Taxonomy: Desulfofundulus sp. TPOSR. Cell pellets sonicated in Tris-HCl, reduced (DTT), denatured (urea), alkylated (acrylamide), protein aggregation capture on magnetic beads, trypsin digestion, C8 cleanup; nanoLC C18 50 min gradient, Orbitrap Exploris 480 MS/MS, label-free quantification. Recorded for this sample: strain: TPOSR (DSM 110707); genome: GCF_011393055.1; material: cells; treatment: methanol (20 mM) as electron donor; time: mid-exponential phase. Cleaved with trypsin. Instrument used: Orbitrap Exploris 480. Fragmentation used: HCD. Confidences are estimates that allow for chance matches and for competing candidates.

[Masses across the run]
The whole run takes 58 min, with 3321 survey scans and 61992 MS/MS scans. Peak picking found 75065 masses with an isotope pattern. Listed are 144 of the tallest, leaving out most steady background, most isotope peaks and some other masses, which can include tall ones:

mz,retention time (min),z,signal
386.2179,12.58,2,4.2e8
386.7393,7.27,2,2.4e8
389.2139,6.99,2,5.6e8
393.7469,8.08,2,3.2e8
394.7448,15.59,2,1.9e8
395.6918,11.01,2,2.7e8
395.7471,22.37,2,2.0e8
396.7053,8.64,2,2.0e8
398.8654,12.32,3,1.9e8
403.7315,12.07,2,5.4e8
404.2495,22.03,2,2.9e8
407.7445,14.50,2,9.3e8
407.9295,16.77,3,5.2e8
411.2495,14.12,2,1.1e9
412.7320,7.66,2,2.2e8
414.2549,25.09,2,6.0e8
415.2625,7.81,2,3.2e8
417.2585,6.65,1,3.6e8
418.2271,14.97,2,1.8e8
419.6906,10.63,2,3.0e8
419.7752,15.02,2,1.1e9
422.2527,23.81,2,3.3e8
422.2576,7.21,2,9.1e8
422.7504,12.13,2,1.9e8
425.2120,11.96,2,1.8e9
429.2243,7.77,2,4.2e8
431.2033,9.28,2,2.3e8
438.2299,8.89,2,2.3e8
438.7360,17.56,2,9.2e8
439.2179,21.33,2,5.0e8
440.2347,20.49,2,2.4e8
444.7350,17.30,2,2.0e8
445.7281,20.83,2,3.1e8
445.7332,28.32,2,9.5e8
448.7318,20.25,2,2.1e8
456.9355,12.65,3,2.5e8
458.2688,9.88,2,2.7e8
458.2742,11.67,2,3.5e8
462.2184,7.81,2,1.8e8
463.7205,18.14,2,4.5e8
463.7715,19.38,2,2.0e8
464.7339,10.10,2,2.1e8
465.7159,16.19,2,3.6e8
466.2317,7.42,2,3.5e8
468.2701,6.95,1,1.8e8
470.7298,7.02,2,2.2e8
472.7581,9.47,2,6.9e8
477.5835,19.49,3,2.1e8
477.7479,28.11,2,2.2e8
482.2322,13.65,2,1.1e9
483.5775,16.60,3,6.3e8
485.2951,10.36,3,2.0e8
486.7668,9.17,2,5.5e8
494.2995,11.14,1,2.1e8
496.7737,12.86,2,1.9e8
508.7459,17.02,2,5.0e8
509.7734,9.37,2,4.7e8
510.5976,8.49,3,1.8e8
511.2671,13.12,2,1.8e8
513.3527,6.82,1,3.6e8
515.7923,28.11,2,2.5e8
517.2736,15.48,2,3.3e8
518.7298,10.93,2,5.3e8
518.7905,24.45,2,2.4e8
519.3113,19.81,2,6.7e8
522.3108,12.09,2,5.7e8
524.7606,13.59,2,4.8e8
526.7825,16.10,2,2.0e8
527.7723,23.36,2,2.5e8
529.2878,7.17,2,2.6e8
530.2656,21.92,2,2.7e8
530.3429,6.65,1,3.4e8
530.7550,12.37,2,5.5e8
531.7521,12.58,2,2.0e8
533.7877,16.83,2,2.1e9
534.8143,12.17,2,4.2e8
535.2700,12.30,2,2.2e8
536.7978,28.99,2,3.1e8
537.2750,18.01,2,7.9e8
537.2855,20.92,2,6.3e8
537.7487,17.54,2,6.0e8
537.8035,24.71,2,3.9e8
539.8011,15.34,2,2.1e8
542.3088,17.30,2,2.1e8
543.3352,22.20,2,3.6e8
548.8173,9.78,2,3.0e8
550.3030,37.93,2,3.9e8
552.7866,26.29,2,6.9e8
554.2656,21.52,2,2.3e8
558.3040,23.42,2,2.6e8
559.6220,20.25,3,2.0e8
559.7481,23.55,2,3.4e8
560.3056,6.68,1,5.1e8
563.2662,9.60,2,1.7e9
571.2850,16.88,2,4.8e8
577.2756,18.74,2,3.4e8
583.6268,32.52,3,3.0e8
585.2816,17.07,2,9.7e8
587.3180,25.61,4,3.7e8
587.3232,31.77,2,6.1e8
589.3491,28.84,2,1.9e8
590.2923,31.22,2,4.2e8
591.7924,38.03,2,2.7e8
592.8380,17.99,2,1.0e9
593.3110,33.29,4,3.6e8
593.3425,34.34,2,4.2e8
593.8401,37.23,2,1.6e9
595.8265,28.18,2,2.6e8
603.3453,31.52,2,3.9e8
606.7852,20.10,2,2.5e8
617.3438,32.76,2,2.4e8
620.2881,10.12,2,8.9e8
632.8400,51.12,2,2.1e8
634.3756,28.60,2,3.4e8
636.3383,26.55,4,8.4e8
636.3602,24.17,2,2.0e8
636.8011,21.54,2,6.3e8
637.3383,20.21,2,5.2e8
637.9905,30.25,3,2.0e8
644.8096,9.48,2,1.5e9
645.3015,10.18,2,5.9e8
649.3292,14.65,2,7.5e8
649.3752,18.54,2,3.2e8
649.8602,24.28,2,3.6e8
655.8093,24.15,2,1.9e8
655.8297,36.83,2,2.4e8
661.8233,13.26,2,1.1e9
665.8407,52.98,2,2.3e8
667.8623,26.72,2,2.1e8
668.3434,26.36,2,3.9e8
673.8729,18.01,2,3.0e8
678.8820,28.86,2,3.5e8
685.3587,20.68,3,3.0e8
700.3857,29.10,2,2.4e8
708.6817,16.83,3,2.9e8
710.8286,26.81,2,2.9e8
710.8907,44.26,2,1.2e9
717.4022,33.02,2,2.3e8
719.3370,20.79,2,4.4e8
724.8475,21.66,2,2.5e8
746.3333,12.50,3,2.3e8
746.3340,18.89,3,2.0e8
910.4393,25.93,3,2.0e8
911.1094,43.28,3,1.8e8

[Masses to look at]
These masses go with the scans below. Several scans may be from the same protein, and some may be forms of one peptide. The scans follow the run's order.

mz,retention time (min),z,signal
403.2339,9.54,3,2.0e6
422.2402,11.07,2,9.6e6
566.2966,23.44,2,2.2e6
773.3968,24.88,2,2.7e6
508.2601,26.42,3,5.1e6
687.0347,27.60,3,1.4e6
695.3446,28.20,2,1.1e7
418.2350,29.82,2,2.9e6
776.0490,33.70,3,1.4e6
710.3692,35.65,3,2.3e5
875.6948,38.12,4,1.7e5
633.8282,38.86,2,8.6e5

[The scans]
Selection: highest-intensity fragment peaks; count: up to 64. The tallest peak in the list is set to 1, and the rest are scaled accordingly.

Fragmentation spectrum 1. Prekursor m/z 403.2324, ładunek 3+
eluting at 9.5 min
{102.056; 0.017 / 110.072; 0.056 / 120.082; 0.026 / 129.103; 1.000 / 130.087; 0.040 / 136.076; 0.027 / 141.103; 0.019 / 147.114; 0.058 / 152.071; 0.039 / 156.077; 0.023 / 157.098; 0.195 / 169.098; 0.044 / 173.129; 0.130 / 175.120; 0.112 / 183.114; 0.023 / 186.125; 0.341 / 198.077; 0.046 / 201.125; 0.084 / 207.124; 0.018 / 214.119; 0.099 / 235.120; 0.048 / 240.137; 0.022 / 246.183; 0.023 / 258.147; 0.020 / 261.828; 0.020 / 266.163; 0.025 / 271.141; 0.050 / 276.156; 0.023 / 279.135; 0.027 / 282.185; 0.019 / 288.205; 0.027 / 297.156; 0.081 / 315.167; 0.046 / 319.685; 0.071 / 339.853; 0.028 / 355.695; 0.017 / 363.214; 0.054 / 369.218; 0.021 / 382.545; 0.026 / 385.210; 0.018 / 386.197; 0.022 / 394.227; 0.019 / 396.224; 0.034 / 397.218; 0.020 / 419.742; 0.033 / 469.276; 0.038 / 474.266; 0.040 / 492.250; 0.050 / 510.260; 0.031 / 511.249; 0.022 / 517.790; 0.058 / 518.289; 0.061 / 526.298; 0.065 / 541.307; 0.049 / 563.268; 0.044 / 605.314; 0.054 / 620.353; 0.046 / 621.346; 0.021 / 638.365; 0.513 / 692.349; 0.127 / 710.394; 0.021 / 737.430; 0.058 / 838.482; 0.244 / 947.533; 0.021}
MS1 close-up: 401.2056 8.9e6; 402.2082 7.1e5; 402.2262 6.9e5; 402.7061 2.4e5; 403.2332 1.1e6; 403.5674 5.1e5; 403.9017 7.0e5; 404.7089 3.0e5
Putative peptide: GVNVTVPHKEK, probability 99%
Protein: Shikimate dehydrogenase (NADP(+)) (aroE, A0A1M6GF23, Desulfofundulus thermosubterraneus)
Ions assigned: E immonium (102.06) | H immonium (110.07) | a2 (129.10) | y1-NH3 (130.09) | y1 (147.11) | b2 (157.10) | int. VT-CO (173.13) | int. VT-H2O (183.11) | int. VN-CO (186.13) | int. VT (201.13) | int. PH-CO (207.12) | int. VN (214.12) | int. PH (235.12) | y2-H2O (258.15) | int. HK (266.16) | b3 (271.14) | y2 (276.16) | int. NVT-H2O (297.16) | int. NVT (315.17) | y5 2+ (319.69) | int. PHK (363.21) | y6 2+ (369.22) | y7 2+ (419.74) | y8 2+ (469.28) | y9-NH3 2+ (517.79) | y9-NH3 2+ isotope (518.29) | y9 2+ (526.30) | y4 (541.31) | y5-H2O (620.35) | y5-NH3 (621.35) | y5 (638.37) | y6 (737.43) | y7 (838.48)

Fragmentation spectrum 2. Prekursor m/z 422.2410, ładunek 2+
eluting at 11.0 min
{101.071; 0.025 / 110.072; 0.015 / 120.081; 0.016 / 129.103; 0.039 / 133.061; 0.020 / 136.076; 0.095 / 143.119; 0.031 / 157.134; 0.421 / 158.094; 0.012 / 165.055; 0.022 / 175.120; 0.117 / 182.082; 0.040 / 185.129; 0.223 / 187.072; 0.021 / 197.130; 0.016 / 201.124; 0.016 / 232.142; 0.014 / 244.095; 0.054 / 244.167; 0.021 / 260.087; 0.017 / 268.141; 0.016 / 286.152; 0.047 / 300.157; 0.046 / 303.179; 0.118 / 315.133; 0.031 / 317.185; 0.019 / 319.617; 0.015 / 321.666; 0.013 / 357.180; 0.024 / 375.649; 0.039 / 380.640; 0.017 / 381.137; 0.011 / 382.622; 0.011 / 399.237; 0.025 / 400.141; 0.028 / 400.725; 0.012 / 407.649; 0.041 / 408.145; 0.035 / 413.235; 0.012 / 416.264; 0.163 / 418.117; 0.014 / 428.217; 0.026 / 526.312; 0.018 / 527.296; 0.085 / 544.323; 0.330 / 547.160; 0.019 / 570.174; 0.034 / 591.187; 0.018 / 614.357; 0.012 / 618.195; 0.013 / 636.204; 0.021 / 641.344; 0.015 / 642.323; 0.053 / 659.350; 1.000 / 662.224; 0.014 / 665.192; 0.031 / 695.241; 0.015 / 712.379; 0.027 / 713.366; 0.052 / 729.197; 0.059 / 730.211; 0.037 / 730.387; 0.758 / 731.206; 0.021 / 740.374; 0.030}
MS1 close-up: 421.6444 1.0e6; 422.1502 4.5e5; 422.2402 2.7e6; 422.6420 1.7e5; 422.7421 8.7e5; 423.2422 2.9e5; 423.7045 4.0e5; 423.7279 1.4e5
Putative peptide: LADQIQR, probability 99%
Protein: DNA-binding transcriptional regulator, GntR family (SAMN02745219_00758, A0A1M6CUF7, Desulfofundulus thermosubterraneus)
Ions assigned: Q immonium (101.07) | a2 (157.13) | y1-NH3 (158.09) | y1 (175.12) | b2 (185.13) | int. AD (187.07) | int. DQ (244.10) | y2-NH3 (286.15) | b3 (300.16) | y2 (303.18) | int. ADQ (315.13) | y5-NH3 2+ (321.67) | int. DQI (357.18) | y3-NH3 (399.24) | p-H2O 2+ (413.24) | y3 (416.26) | b4 (428.22) | y4-H2O (526.31) | y4-NH3 (527.30) | y4 (544.32) | y5-H2O (641.34) | y5-NH3 (642.32) | y5 (659.35) | y6-H2O (712.38) | y6-NH3 (713.37) | y6 (730.39)

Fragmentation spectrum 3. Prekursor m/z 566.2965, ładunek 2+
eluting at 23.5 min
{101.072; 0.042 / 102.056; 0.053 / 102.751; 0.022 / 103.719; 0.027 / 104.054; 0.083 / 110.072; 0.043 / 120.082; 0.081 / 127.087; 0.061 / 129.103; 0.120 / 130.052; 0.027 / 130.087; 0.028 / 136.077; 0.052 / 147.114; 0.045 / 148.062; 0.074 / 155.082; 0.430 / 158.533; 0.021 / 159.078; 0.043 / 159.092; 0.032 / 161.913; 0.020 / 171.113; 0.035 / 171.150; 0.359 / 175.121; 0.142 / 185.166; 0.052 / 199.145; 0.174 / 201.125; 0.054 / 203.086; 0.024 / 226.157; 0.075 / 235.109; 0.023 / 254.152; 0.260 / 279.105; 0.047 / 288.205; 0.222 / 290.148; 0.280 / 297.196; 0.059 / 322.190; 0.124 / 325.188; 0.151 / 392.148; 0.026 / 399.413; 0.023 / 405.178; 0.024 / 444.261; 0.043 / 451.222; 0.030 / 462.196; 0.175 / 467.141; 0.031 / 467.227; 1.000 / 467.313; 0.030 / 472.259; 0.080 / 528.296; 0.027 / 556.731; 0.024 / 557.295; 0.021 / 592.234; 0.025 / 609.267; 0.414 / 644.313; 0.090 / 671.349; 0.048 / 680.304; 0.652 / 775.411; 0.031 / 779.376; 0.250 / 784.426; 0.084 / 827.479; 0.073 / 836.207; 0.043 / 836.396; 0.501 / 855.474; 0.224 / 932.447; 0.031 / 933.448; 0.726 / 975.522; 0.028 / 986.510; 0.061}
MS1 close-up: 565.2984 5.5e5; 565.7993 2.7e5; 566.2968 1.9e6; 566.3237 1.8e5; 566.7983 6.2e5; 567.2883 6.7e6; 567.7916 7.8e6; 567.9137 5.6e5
Putative peptide: VVPGVAFGDDR, probability 99%
Protein: Aminotransferase (SAMN02745219_00479, A0A1M6BQT0, Desulfofundulus thermosubterraneus)
Ions assigned: F immonium (120.08) | int. PG-CO (127.09) | int. PG (155.08) | int. VA (171.11) | a2 (171.15) | y1 (175.12) | b2 (199.15) | int. VPG (254.15) | y2 (290.15) | int. PGVA (325.19) | y3 (405.18) | y4 (462.20) | y9 2+ (467.23) | int. PGVAF (472.26) | p-H2O 2+ (557.30) | y5-NH3 (592.23) | y5 (609.27) | y6 (680.30) | y7 (779.38) | y8 (836.40) | y9 (933.45)

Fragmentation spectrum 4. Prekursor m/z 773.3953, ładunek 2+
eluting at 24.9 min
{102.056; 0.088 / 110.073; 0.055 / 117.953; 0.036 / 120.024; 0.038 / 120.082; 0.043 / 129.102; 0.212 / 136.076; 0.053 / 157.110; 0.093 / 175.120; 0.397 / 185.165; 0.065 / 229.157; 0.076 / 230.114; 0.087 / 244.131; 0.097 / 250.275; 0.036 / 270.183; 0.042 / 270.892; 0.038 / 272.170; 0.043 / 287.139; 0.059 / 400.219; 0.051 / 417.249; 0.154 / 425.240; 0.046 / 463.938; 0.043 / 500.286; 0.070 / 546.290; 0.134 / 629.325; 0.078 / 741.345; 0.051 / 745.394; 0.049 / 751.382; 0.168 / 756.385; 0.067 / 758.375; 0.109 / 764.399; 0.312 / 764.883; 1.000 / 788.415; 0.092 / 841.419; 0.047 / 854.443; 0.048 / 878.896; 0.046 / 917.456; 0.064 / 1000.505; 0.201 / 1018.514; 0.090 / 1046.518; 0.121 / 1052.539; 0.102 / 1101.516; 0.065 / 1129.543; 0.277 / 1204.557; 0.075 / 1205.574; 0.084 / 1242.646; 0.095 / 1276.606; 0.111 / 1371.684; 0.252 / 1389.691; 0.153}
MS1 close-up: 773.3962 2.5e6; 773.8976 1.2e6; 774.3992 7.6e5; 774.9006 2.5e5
Putative peptide: RITEEELEELER, probability 99%
Protein: DNA-binding transcriptional regulator, GntR family (SAMN02745219_00758, A0A1M6CUF7, Desulfofundulus thermosubterraneus)
Ions assigned: E immonium (102.06) | y1-H2O (157.11) | y1 (175.12) | y2-NH3 (287.14) | y3-NH3 (400.22) | y3 (417.25) | b4 (500.29) | y4 (546.29) | b5 (629.33) | b6-NH3 (741.35) | b6 (758.38) | p-H2O 2+ (764.40) | p-NH3 2+ (764.88) | y6 (788.42) | b7-NH3 (854.44) | y7 (917.46) | b8 (1000.51) | y8 (1046.52) | b9 (1129.54) | b10 (1242.65) | y10 (1276.61) | b11 (1371.68) | y11 (1389.69)

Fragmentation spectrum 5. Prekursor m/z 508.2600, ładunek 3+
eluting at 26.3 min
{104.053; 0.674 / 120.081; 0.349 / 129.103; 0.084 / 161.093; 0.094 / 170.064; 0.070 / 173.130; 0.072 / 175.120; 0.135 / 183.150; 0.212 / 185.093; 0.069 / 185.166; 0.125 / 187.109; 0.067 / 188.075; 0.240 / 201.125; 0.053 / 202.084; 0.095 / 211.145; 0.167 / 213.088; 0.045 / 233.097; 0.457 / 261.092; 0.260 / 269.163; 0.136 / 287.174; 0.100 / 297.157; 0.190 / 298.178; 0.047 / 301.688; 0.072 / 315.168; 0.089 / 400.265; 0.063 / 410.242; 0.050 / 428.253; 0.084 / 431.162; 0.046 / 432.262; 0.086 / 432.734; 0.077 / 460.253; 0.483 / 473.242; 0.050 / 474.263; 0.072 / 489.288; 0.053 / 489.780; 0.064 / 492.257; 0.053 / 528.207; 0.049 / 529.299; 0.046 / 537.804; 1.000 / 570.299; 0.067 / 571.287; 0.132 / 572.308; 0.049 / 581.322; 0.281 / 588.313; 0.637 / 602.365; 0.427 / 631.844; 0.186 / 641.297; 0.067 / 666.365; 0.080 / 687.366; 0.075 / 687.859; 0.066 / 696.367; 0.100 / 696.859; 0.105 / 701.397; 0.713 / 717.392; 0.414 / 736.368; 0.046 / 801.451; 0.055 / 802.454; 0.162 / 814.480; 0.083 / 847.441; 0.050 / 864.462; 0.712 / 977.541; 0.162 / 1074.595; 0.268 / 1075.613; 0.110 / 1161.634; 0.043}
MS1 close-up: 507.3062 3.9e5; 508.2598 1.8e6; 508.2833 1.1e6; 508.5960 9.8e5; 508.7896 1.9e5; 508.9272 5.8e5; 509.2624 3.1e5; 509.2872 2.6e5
Putative peptide: METSPLFDGIREK, probability 99%
Protein: Uncharacterized protein (SAMN02745219_03542, A0A1M6MW30, Desulfofundulus thermosubterraneus)
Ions assigned: M immonium (104.05) | F immonium (120.08) | y1-H2O (129.10) | int. PL-CO (183.15) | int. SP (185.09) | int. PL (211.15) | a2 (233.10) | b2 (261.09) | int. SPL (298.18) | y5 2+ (301.69) | b4-H2O (431.16) | y3 (432.26) | y7 2+ (432.73) | int. PLFD (473.24) | y9 2+ (537.80) | y10 2+ (581.32) | y5 (602.37) | y11 2+ (631.84) | b6-H2O (641.30) | y12-H2O 2+ (687.37) | y12-NH3 2+ (687.86) | y12 2+ (696.37) | y6 (717.39) | y7-NH3 (847.44) | y7 (864.46) | y8 (977.54) | y9 (1074.60) | y10 (1161.63)

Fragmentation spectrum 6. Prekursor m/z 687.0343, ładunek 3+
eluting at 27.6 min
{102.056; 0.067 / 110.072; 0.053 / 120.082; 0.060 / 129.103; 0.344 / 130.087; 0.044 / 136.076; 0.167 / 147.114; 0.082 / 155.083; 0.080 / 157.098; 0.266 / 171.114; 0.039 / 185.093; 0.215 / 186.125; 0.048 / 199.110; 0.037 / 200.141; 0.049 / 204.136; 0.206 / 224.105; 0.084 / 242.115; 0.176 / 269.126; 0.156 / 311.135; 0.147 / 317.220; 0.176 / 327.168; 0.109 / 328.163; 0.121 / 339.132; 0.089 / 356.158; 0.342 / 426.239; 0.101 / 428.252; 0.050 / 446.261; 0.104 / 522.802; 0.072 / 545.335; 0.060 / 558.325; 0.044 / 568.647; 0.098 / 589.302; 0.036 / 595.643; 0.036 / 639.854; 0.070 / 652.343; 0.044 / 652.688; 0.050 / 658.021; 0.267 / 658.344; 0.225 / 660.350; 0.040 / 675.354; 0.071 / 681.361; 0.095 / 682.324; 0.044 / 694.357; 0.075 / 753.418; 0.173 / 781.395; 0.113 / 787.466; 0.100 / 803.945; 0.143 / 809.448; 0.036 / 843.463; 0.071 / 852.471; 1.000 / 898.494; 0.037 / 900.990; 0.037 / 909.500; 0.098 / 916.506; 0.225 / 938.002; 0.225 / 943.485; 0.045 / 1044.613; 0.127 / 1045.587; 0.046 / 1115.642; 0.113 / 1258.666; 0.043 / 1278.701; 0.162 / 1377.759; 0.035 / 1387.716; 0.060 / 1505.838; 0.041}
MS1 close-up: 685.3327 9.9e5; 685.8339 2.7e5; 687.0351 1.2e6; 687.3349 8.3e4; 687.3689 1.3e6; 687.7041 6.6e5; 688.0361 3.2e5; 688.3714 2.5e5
Putative peptide: SPGNPTGAVYAKEELVELGK, probability 99%
Protein: Aminotransferase (SAMN02745219_00479, A0A1M6BQT0, Desulfofundulus thermosubterraneus)
Ions assigned: E immonium (102.06) | y1-H2O (129.10) | y1-NH3 (130.09) | Y immonium (136.08) | y1 (147.11) | int. PG (155.08) | a2 (157.10) | int. AV (171.11) | b2 (185.09) | y2-H2O (186.13) | int. PT (199.11) | int. AK (200.14) | y2 (204.14) | b3-H2O (224.11) | b3 (242.12) | int. PGN (269.13) | y3 (317.22) | int. PTGA (327.17) | a4 (328.16) | b4-NH3 (339.13) | b4 (356.16) | int. PTGAV (426.24) | y4-H2O (428.25) | y4 (446.26) | y9 2+ (522.80) | y5 (545.34) | y10 2+ (558.33) | int. PTGAVY (589.30) | y11 2+ (639.85) | y19 3+ (658.02) | p-NH3 3+ (681.36) | b8 (682.32) | y14 2+ (753.42) | b9 (781.40) | y7 (787.47) | y15 2+ (803.95) | y16-H2O 2+ (843.46) | y16 2+ (852.47) | y8-H2O (898.49) | y17-NH3 2+ (900.99) | y17 2+ (909.50) | y8 (916.51) | y18 2+ (938.00) | y9 (1044.61) | y10 (1115.64) | y11 (1278.70) | y12 (1377.76) | y14 (1505.84)

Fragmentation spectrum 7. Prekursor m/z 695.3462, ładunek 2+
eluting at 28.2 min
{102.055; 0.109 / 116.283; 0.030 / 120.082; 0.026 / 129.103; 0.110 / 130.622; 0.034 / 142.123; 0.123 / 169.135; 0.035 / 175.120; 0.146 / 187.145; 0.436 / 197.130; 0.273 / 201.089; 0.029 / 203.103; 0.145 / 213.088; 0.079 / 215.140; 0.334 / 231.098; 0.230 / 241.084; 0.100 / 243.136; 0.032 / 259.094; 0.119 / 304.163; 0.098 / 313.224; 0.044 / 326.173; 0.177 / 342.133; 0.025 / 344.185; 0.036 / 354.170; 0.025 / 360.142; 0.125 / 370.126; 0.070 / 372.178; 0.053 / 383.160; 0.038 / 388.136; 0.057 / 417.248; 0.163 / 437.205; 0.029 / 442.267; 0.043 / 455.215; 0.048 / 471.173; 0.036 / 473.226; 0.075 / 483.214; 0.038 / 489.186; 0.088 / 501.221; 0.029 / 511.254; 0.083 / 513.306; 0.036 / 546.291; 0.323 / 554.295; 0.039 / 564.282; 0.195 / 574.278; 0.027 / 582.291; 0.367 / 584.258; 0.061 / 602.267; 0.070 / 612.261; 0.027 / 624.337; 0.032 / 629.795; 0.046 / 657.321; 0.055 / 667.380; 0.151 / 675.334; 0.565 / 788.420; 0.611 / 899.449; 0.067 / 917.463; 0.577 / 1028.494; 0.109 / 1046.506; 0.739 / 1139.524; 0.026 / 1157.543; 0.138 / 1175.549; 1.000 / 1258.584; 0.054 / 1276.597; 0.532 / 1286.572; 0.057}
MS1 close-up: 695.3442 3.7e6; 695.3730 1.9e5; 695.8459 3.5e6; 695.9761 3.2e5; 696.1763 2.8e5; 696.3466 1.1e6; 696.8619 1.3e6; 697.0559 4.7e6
Against scan 4, this peptide measures about 156.10 Da lighter. The peaks in common include scan 4's y1, y3, y4, y6, y7, y8 and y10. Shifted by that mass: scan 4's b4 to 344.19 (b3 here), b5 to 473.23 (b4 here), b6 to 602.27 (b5 here).
Putative peptide: ITEEELEELER, probability 99%
Protein: DNA-binding transcriptional regulator, GntR family (SAMN02745219_00758, A0A1M6CUF7, Desulfofundulus thermosubterraneus)
Ions assigned: E immonium (102.06) | y1 (175.12) | a2 (187.15) | b2-H2O (197.13) | int. TE-CO (203.10) | int. TE-H2O (213.09) | b2 (215.14) | int. TE (231.10) | int. EE-H2O (241.08) | int. EL (243.14) | int. EE (259.09) | y2 (304.16) | b3-H2O (326.17) | int. TEE-H2O (342.13) | b3 (344.19) | int. EEL-H2O (354.17) | int. TEE (360.14) | int. EEE-H2O (370.13) | int. EEL (372.18) | int. EEE (388.14) | y3 (417.25) | b4-H2O (455.22) | b4 (473.23) | int. TEEE (489.19) | int. EEEL (501.22) | y4 (546.29) | a5 (574.28) | b5-H2O (584.26) | b5 (602.27) | y10-H2O 2+ (629.80) | y5-H2O (657.32) | y5 (675.33) | y6 (788.42) | y7-H2O (899.45) | y7 (917.46) | y8-H2O (1028.49) | y8 (1046.51) | y9-H2O (1157.54) | y9 (1175.55) | y10-H2O (1258.58) | y10 (1276.60)

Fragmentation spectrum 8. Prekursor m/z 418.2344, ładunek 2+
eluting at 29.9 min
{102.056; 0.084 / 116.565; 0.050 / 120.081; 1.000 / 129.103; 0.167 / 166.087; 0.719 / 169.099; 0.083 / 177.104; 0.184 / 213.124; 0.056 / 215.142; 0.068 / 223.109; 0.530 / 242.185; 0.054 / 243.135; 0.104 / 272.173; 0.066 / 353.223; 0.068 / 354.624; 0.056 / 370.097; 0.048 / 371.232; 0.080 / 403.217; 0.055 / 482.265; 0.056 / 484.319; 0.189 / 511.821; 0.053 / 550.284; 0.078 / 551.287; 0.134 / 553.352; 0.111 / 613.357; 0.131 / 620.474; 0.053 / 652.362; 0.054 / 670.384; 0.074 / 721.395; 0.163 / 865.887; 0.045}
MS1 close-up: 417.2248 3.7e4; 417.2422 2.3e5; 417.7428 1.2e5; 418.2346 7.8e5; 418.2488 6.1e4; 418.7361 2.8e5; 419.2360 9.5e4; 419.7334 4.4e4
Putative peptide: KLELEGF, probability 98%
Protein: DNA-binding transcriptional regulator, GntR family (SAMN02745219_00758, A0A1M6CUF7, Desulfofundulus thermosubterraneus)
Ions assigned: E immonium (102.06) | F immonium (120.08) | y1 (166.09) | int. LE-CO (215.14) | y2 (223.11) | b2 (242.19) | int. LE (243.14) | b3-H2O (353.22) | b3 (371.23) | b4 (484.32) | b5 (613.36) | b6-H2O (652.36) | b6 (670.38)

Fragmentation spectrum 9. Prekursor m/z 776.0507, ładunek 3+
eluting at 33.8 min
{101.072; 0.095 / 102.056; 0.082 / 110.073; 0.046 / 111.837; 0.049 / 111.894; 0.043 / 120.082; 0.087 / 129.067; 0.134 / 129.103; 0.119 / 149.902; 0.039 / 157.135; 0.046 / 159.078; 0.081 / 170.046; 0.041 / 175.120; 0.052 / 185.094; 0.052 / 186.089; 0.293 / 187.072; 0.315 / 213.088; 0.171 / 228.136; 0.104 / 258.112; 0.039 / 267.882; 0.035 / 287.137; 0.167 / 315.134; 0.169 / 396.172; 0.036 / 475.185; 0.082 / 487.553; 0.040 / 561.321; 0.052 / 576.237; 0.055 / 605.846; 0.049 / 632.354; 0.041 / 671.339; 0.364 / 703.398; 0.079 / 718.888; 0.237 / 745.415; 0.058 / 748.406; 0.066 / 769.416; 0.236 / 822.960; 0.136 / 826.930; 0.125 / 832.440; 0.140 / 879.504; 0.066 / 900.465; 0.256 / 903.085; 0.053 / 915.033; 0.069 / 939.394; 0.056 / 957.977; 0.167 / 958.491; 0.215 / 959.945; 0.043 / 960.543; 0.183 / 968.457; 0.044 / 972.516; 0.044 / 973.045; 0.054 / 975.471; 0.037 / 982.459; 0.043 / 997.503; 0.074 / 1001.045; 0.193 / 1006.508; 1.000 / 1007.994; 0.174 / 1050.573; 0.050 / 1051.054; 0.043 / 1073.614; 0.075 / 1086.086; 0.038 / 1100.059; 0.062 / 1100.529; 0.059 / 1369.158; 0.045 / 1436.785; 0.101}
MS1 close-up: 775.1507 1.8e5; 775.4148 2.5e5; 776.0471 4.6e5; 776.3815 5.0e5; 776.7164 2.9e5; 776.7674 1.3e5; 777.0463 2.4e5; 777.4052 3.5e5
Putative peptide: GAGEPDFDTPEHIKEAAMAAIR, probability 99%
Protein: Aminotransferase (SAMN02745219_00479, A0A1M6BQT0, Desulfofundulus thermosubterraneus)
Ions assigned: a2 (101.07) | E immonium (102.06) | H immonium (110.07) | F immonium (120.08) | b2 (129.07) | int. GE-CO (159.08) | y1 (175.12) | int. PD-CO (185.09) | b3 (186.09) | int. GE (187.07) | int. PD (213.09) | int. AGE (258.11) | a4 (287.14) | b4 (315.13) | int. PDFD (475.19) | y5 (561.32) | int. PDFDT (576.24) | y11 2+ (605.85) | y6 (632.35) | y7 (703.40) | y13 2+ (718.89) | y14 2+ (769.42) | y15 2+ (826.93) | y8 (832.44) | y16 2+ (900.47) | y17 2+ (957.98) | y9 (960.54) | y18-H2O 2+ (997.50) | y18 2+ (1006.51) | y10 (1073.61) | y13 (1436.79)

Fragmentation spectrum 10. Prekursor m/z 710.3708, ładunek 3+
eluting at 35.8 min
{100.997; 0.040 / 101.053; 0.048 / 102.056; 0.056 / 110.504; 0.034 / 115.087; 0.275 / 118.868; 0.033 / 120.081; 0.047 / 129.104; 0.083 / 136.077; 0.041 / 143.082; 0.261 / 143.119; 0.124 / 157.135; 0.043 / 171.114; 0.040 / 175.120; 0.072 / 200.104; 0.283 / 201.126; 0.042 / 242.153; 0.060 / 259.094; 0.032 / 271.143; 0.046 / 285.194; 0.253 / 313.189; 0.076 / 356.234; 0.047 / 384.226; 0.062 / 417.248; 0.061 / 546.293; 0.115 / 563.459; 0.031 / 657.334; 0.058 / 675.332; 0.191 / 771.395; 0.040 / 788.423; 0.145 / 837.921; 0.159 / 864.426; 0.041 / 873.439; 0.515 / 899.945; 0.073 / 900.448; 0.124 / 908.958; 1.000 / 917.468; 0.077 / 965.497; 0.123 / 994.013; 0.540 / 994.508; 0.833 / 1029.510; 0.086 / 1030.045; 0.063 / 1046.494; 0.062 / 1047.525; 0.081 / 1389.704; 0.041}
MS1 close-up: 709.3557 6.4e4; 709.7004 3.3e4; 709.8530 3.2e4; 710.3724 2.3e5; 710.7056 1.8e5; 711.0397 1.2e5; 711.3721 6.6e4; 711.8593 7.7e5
Against scan 4, this peptide measures about 583.31 Da heavier. Recurring here: that scan's y1, y3, y4, y6, y7 and y11.
Putative peptide: AAGLAAERITEEELEELER, probability 90%
Protein: DNA-binding transcriptional regulator, GntR family (SAMN02745219_00758, A0A1M6CUF7, Desulfofundulus thermosubterraneus)
Ions assigned: E immonium (102.06) | a2 (115.09) | b2 (143.08) | int. GL-CO (143.12) | int. GL (171.11) | y1 (175.12) | b3 (200.10) | int. AGL (242.15) | int. EE (259.09) | a4 (285.19) | b4 (313.19) | a5 (356.23) | b5 (384.23) | y3 (417.25) | y4 (546.29) | y5-H2O (657.33) | y5 (675.33) | y6-NH3 (771.40) | y6 (788.42) | y13 2+ (837.92) | y14-H2O 2+ (864.43) | y14 2+ (873.44) | y15-H2O 2+ (899.95) | y7-NH3 (900.45) | y15 2+ (908.96) | y7 (917.47) | y16 2+ (965.50) | y17 2+ (994.01) | y17 2+ isotope (994.51) | y18 2+ (1029.51) | y8 (1046.49) | y11 (1389.70)

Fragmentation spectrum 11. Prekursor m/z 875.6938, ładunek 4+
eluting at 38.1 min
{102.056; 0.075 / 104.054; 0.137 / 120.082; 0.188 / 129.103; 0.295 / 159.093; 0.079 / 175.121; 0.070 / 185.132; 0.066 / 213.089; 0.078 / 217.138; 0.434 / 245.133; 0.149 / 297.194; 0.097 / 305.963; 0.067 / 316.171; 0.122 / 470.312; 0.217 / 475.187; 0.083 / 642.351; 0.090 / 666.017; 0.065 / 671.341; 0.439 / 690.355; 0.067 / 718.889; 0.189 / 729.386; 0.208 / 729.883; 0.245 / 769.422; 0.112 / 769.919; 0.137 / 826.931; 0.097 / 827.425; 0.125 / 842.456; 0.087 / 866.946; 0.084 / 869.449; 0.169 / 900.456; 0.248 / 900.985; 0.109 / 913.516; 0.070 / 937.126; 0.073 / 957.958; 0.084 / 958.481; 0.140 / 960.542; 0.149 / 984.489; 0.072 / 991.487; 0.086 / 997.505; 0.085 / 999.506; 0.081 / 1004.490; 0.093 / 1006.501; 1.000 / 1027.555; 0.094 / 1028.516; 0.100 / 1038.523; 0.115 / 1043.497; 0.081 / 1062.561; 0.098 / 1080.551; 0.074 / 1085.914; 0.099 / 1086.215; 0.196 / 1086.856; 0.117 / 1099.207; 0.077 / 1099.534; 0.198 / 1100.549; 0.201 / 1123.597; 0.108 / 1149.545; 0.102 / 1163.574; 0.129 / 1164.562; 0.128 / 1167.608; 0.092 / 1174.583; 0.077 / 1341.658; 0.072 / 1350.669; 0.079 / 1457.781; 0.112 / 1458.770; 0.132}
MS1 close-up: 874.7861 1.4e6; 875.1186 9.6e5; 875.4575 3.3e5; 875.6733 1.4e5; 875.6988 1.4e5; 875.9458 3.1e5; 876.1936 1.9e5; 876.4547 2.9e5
Relative to scan 9, this peptide measures about 1173.62 Da heavier. Recurring here: that scan's y1, y9, y13 2+, y14 2+, y15 2+, y16 2+ and y18 2+.
Putative peptide: MIAAGEKVINFGAGEPDFDTPEHIKEAAMAAIR, probability 99%
Protein: Aminotransferase (SAMN02745219_00479, A0A1M6BQT0, Desulfofundulus thermosubterraneus)
Ions assigned: E immonium (102.06) | M immonium (104.05) | F immonium (120.08) | y1 (175.12) | int. PD (213.09) | a2 (217.14) | b2 (245.13) | b3 (316.17) | int. PDFD (475.19) | y18 3+ (671.34) | y13 2+ (718.89) | y14 2+ (769.42) | y14 2+ isotope (769.92) | y15 2+ (826.93) | y15 2+ isotope (827.43) | y16 2+ (900.46) | b9 (913.52) | y9 (960.54) | y18-H2O 2+ (997.51) | y18 2+ (1006.50) | b10 (1027.56) | y29 3+ (1038.52) | y20 2+ (1099.53) | y32 3+ (1123.60) | y22 2+ (1163.57) | y25-H2O 2+ (1341.66) | y25 2+ (1350.67)

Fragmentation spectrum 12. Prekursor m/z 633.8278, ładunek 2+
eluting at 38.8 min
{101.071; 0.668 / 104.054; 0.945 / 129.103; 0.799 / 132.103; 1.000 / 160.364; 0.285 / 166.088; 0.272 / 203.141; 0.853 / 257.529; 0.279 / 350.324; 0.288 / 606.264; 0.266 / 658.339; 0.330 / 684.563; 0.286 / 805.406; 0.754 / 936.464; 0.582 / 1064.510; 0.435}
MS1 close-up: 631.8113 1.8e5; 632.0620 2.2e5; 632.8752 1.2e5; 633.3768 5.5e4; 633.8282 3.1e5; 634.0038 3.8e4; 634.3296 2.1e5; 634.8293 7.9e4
Putative peptide: AKTIDEFMQAL, probability 98%
Protein: Uncharacterized protein (SAMN02745219_03542, A0A1M6MW30, Desulfofundulus thermosubterraneus)
Ions assigned: Q immonium (101.07) | M immonium (104.05) | y1 (132.10) | y2 (203.14) | b6 (658.34) | b7 (805.41) | b8 (936.46) | b9 (1064.51)

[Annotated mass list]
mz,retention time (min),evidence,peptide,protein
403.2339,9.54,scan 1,GVNVTVPHKEK,aroE
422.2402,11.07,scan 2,LADQIQR,"DNA-binding transcriptional regulator, GntR family (A0A1M6CUF7)"
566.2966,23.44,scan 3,VVPGVAFGDDR,Aminotransferase (A0A1M6BQT0)
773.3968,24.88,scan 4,RITEEELEELER,"DNA-binding transcriptional regulator, GntR family (A0A1M6CUF7)"
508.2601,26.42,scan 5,METSPLFDGIREK,Uncharacterized protein (A0A1M6MW30)
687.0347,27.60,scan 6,SPGNPTGAVYAKEELVELGK,Aminotransferase (A0A1M6BQT0)
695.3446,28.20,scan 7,ITEEELEELER,"DNA-binding transcriptional regulator, GntR family (A0A1M6CUF7)"
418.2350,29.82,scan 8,KLELEGF,"DNA-binding transcriptional regulator, GntR family (A0A1M6CUF7)"
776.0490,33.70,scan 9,GAGEPDFDTPEHIKEAAMAAIR,Aminotransferase (A0A1M6BQT0)
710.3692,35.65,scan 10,AAGLAAERITEEELEELER,"DNA-binding transcriptional regulator, GntR family (A0A1M6CUF7)"
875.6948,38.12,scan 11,MIAAGEKVINFGAGEPDFDTPEHIKEAAMAAIR,Aminotransferase (A0A1M6BQT0)
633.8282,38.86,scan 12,AKTIDEFMQAL,Uncharacterized protein (A0A1M6MW30)

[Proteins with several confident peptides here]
- Scans 2, 4, 7, 8 and 10: 5 peptides of DNA-binding transcriptional regulator, GntR family (SAMN02745219_00758, A0A1M6CUF7, Desulfofundulus thermosubterraneus). These scans cover residues 62-68, 101-119 and 162-168 of its 226 residues.
- Scans 3, 6, 9 and 11: 4 peptides of Aminotransferase (SAMN02745219_00479, A0A1M6BQT0, Desulfofundulus thermosubterraneus). These scans cover residues 25-57, 171-190 and 359-369 of its 397 residues.
- Scans 5 and 12: 2 peptides of Uncharacterized protein (SAMN02745219_03542, A0A1M6MW30, Desulfofundulus thermosubterraneus). These scans cover residues 1-13 and 73-83 of its 91 residues.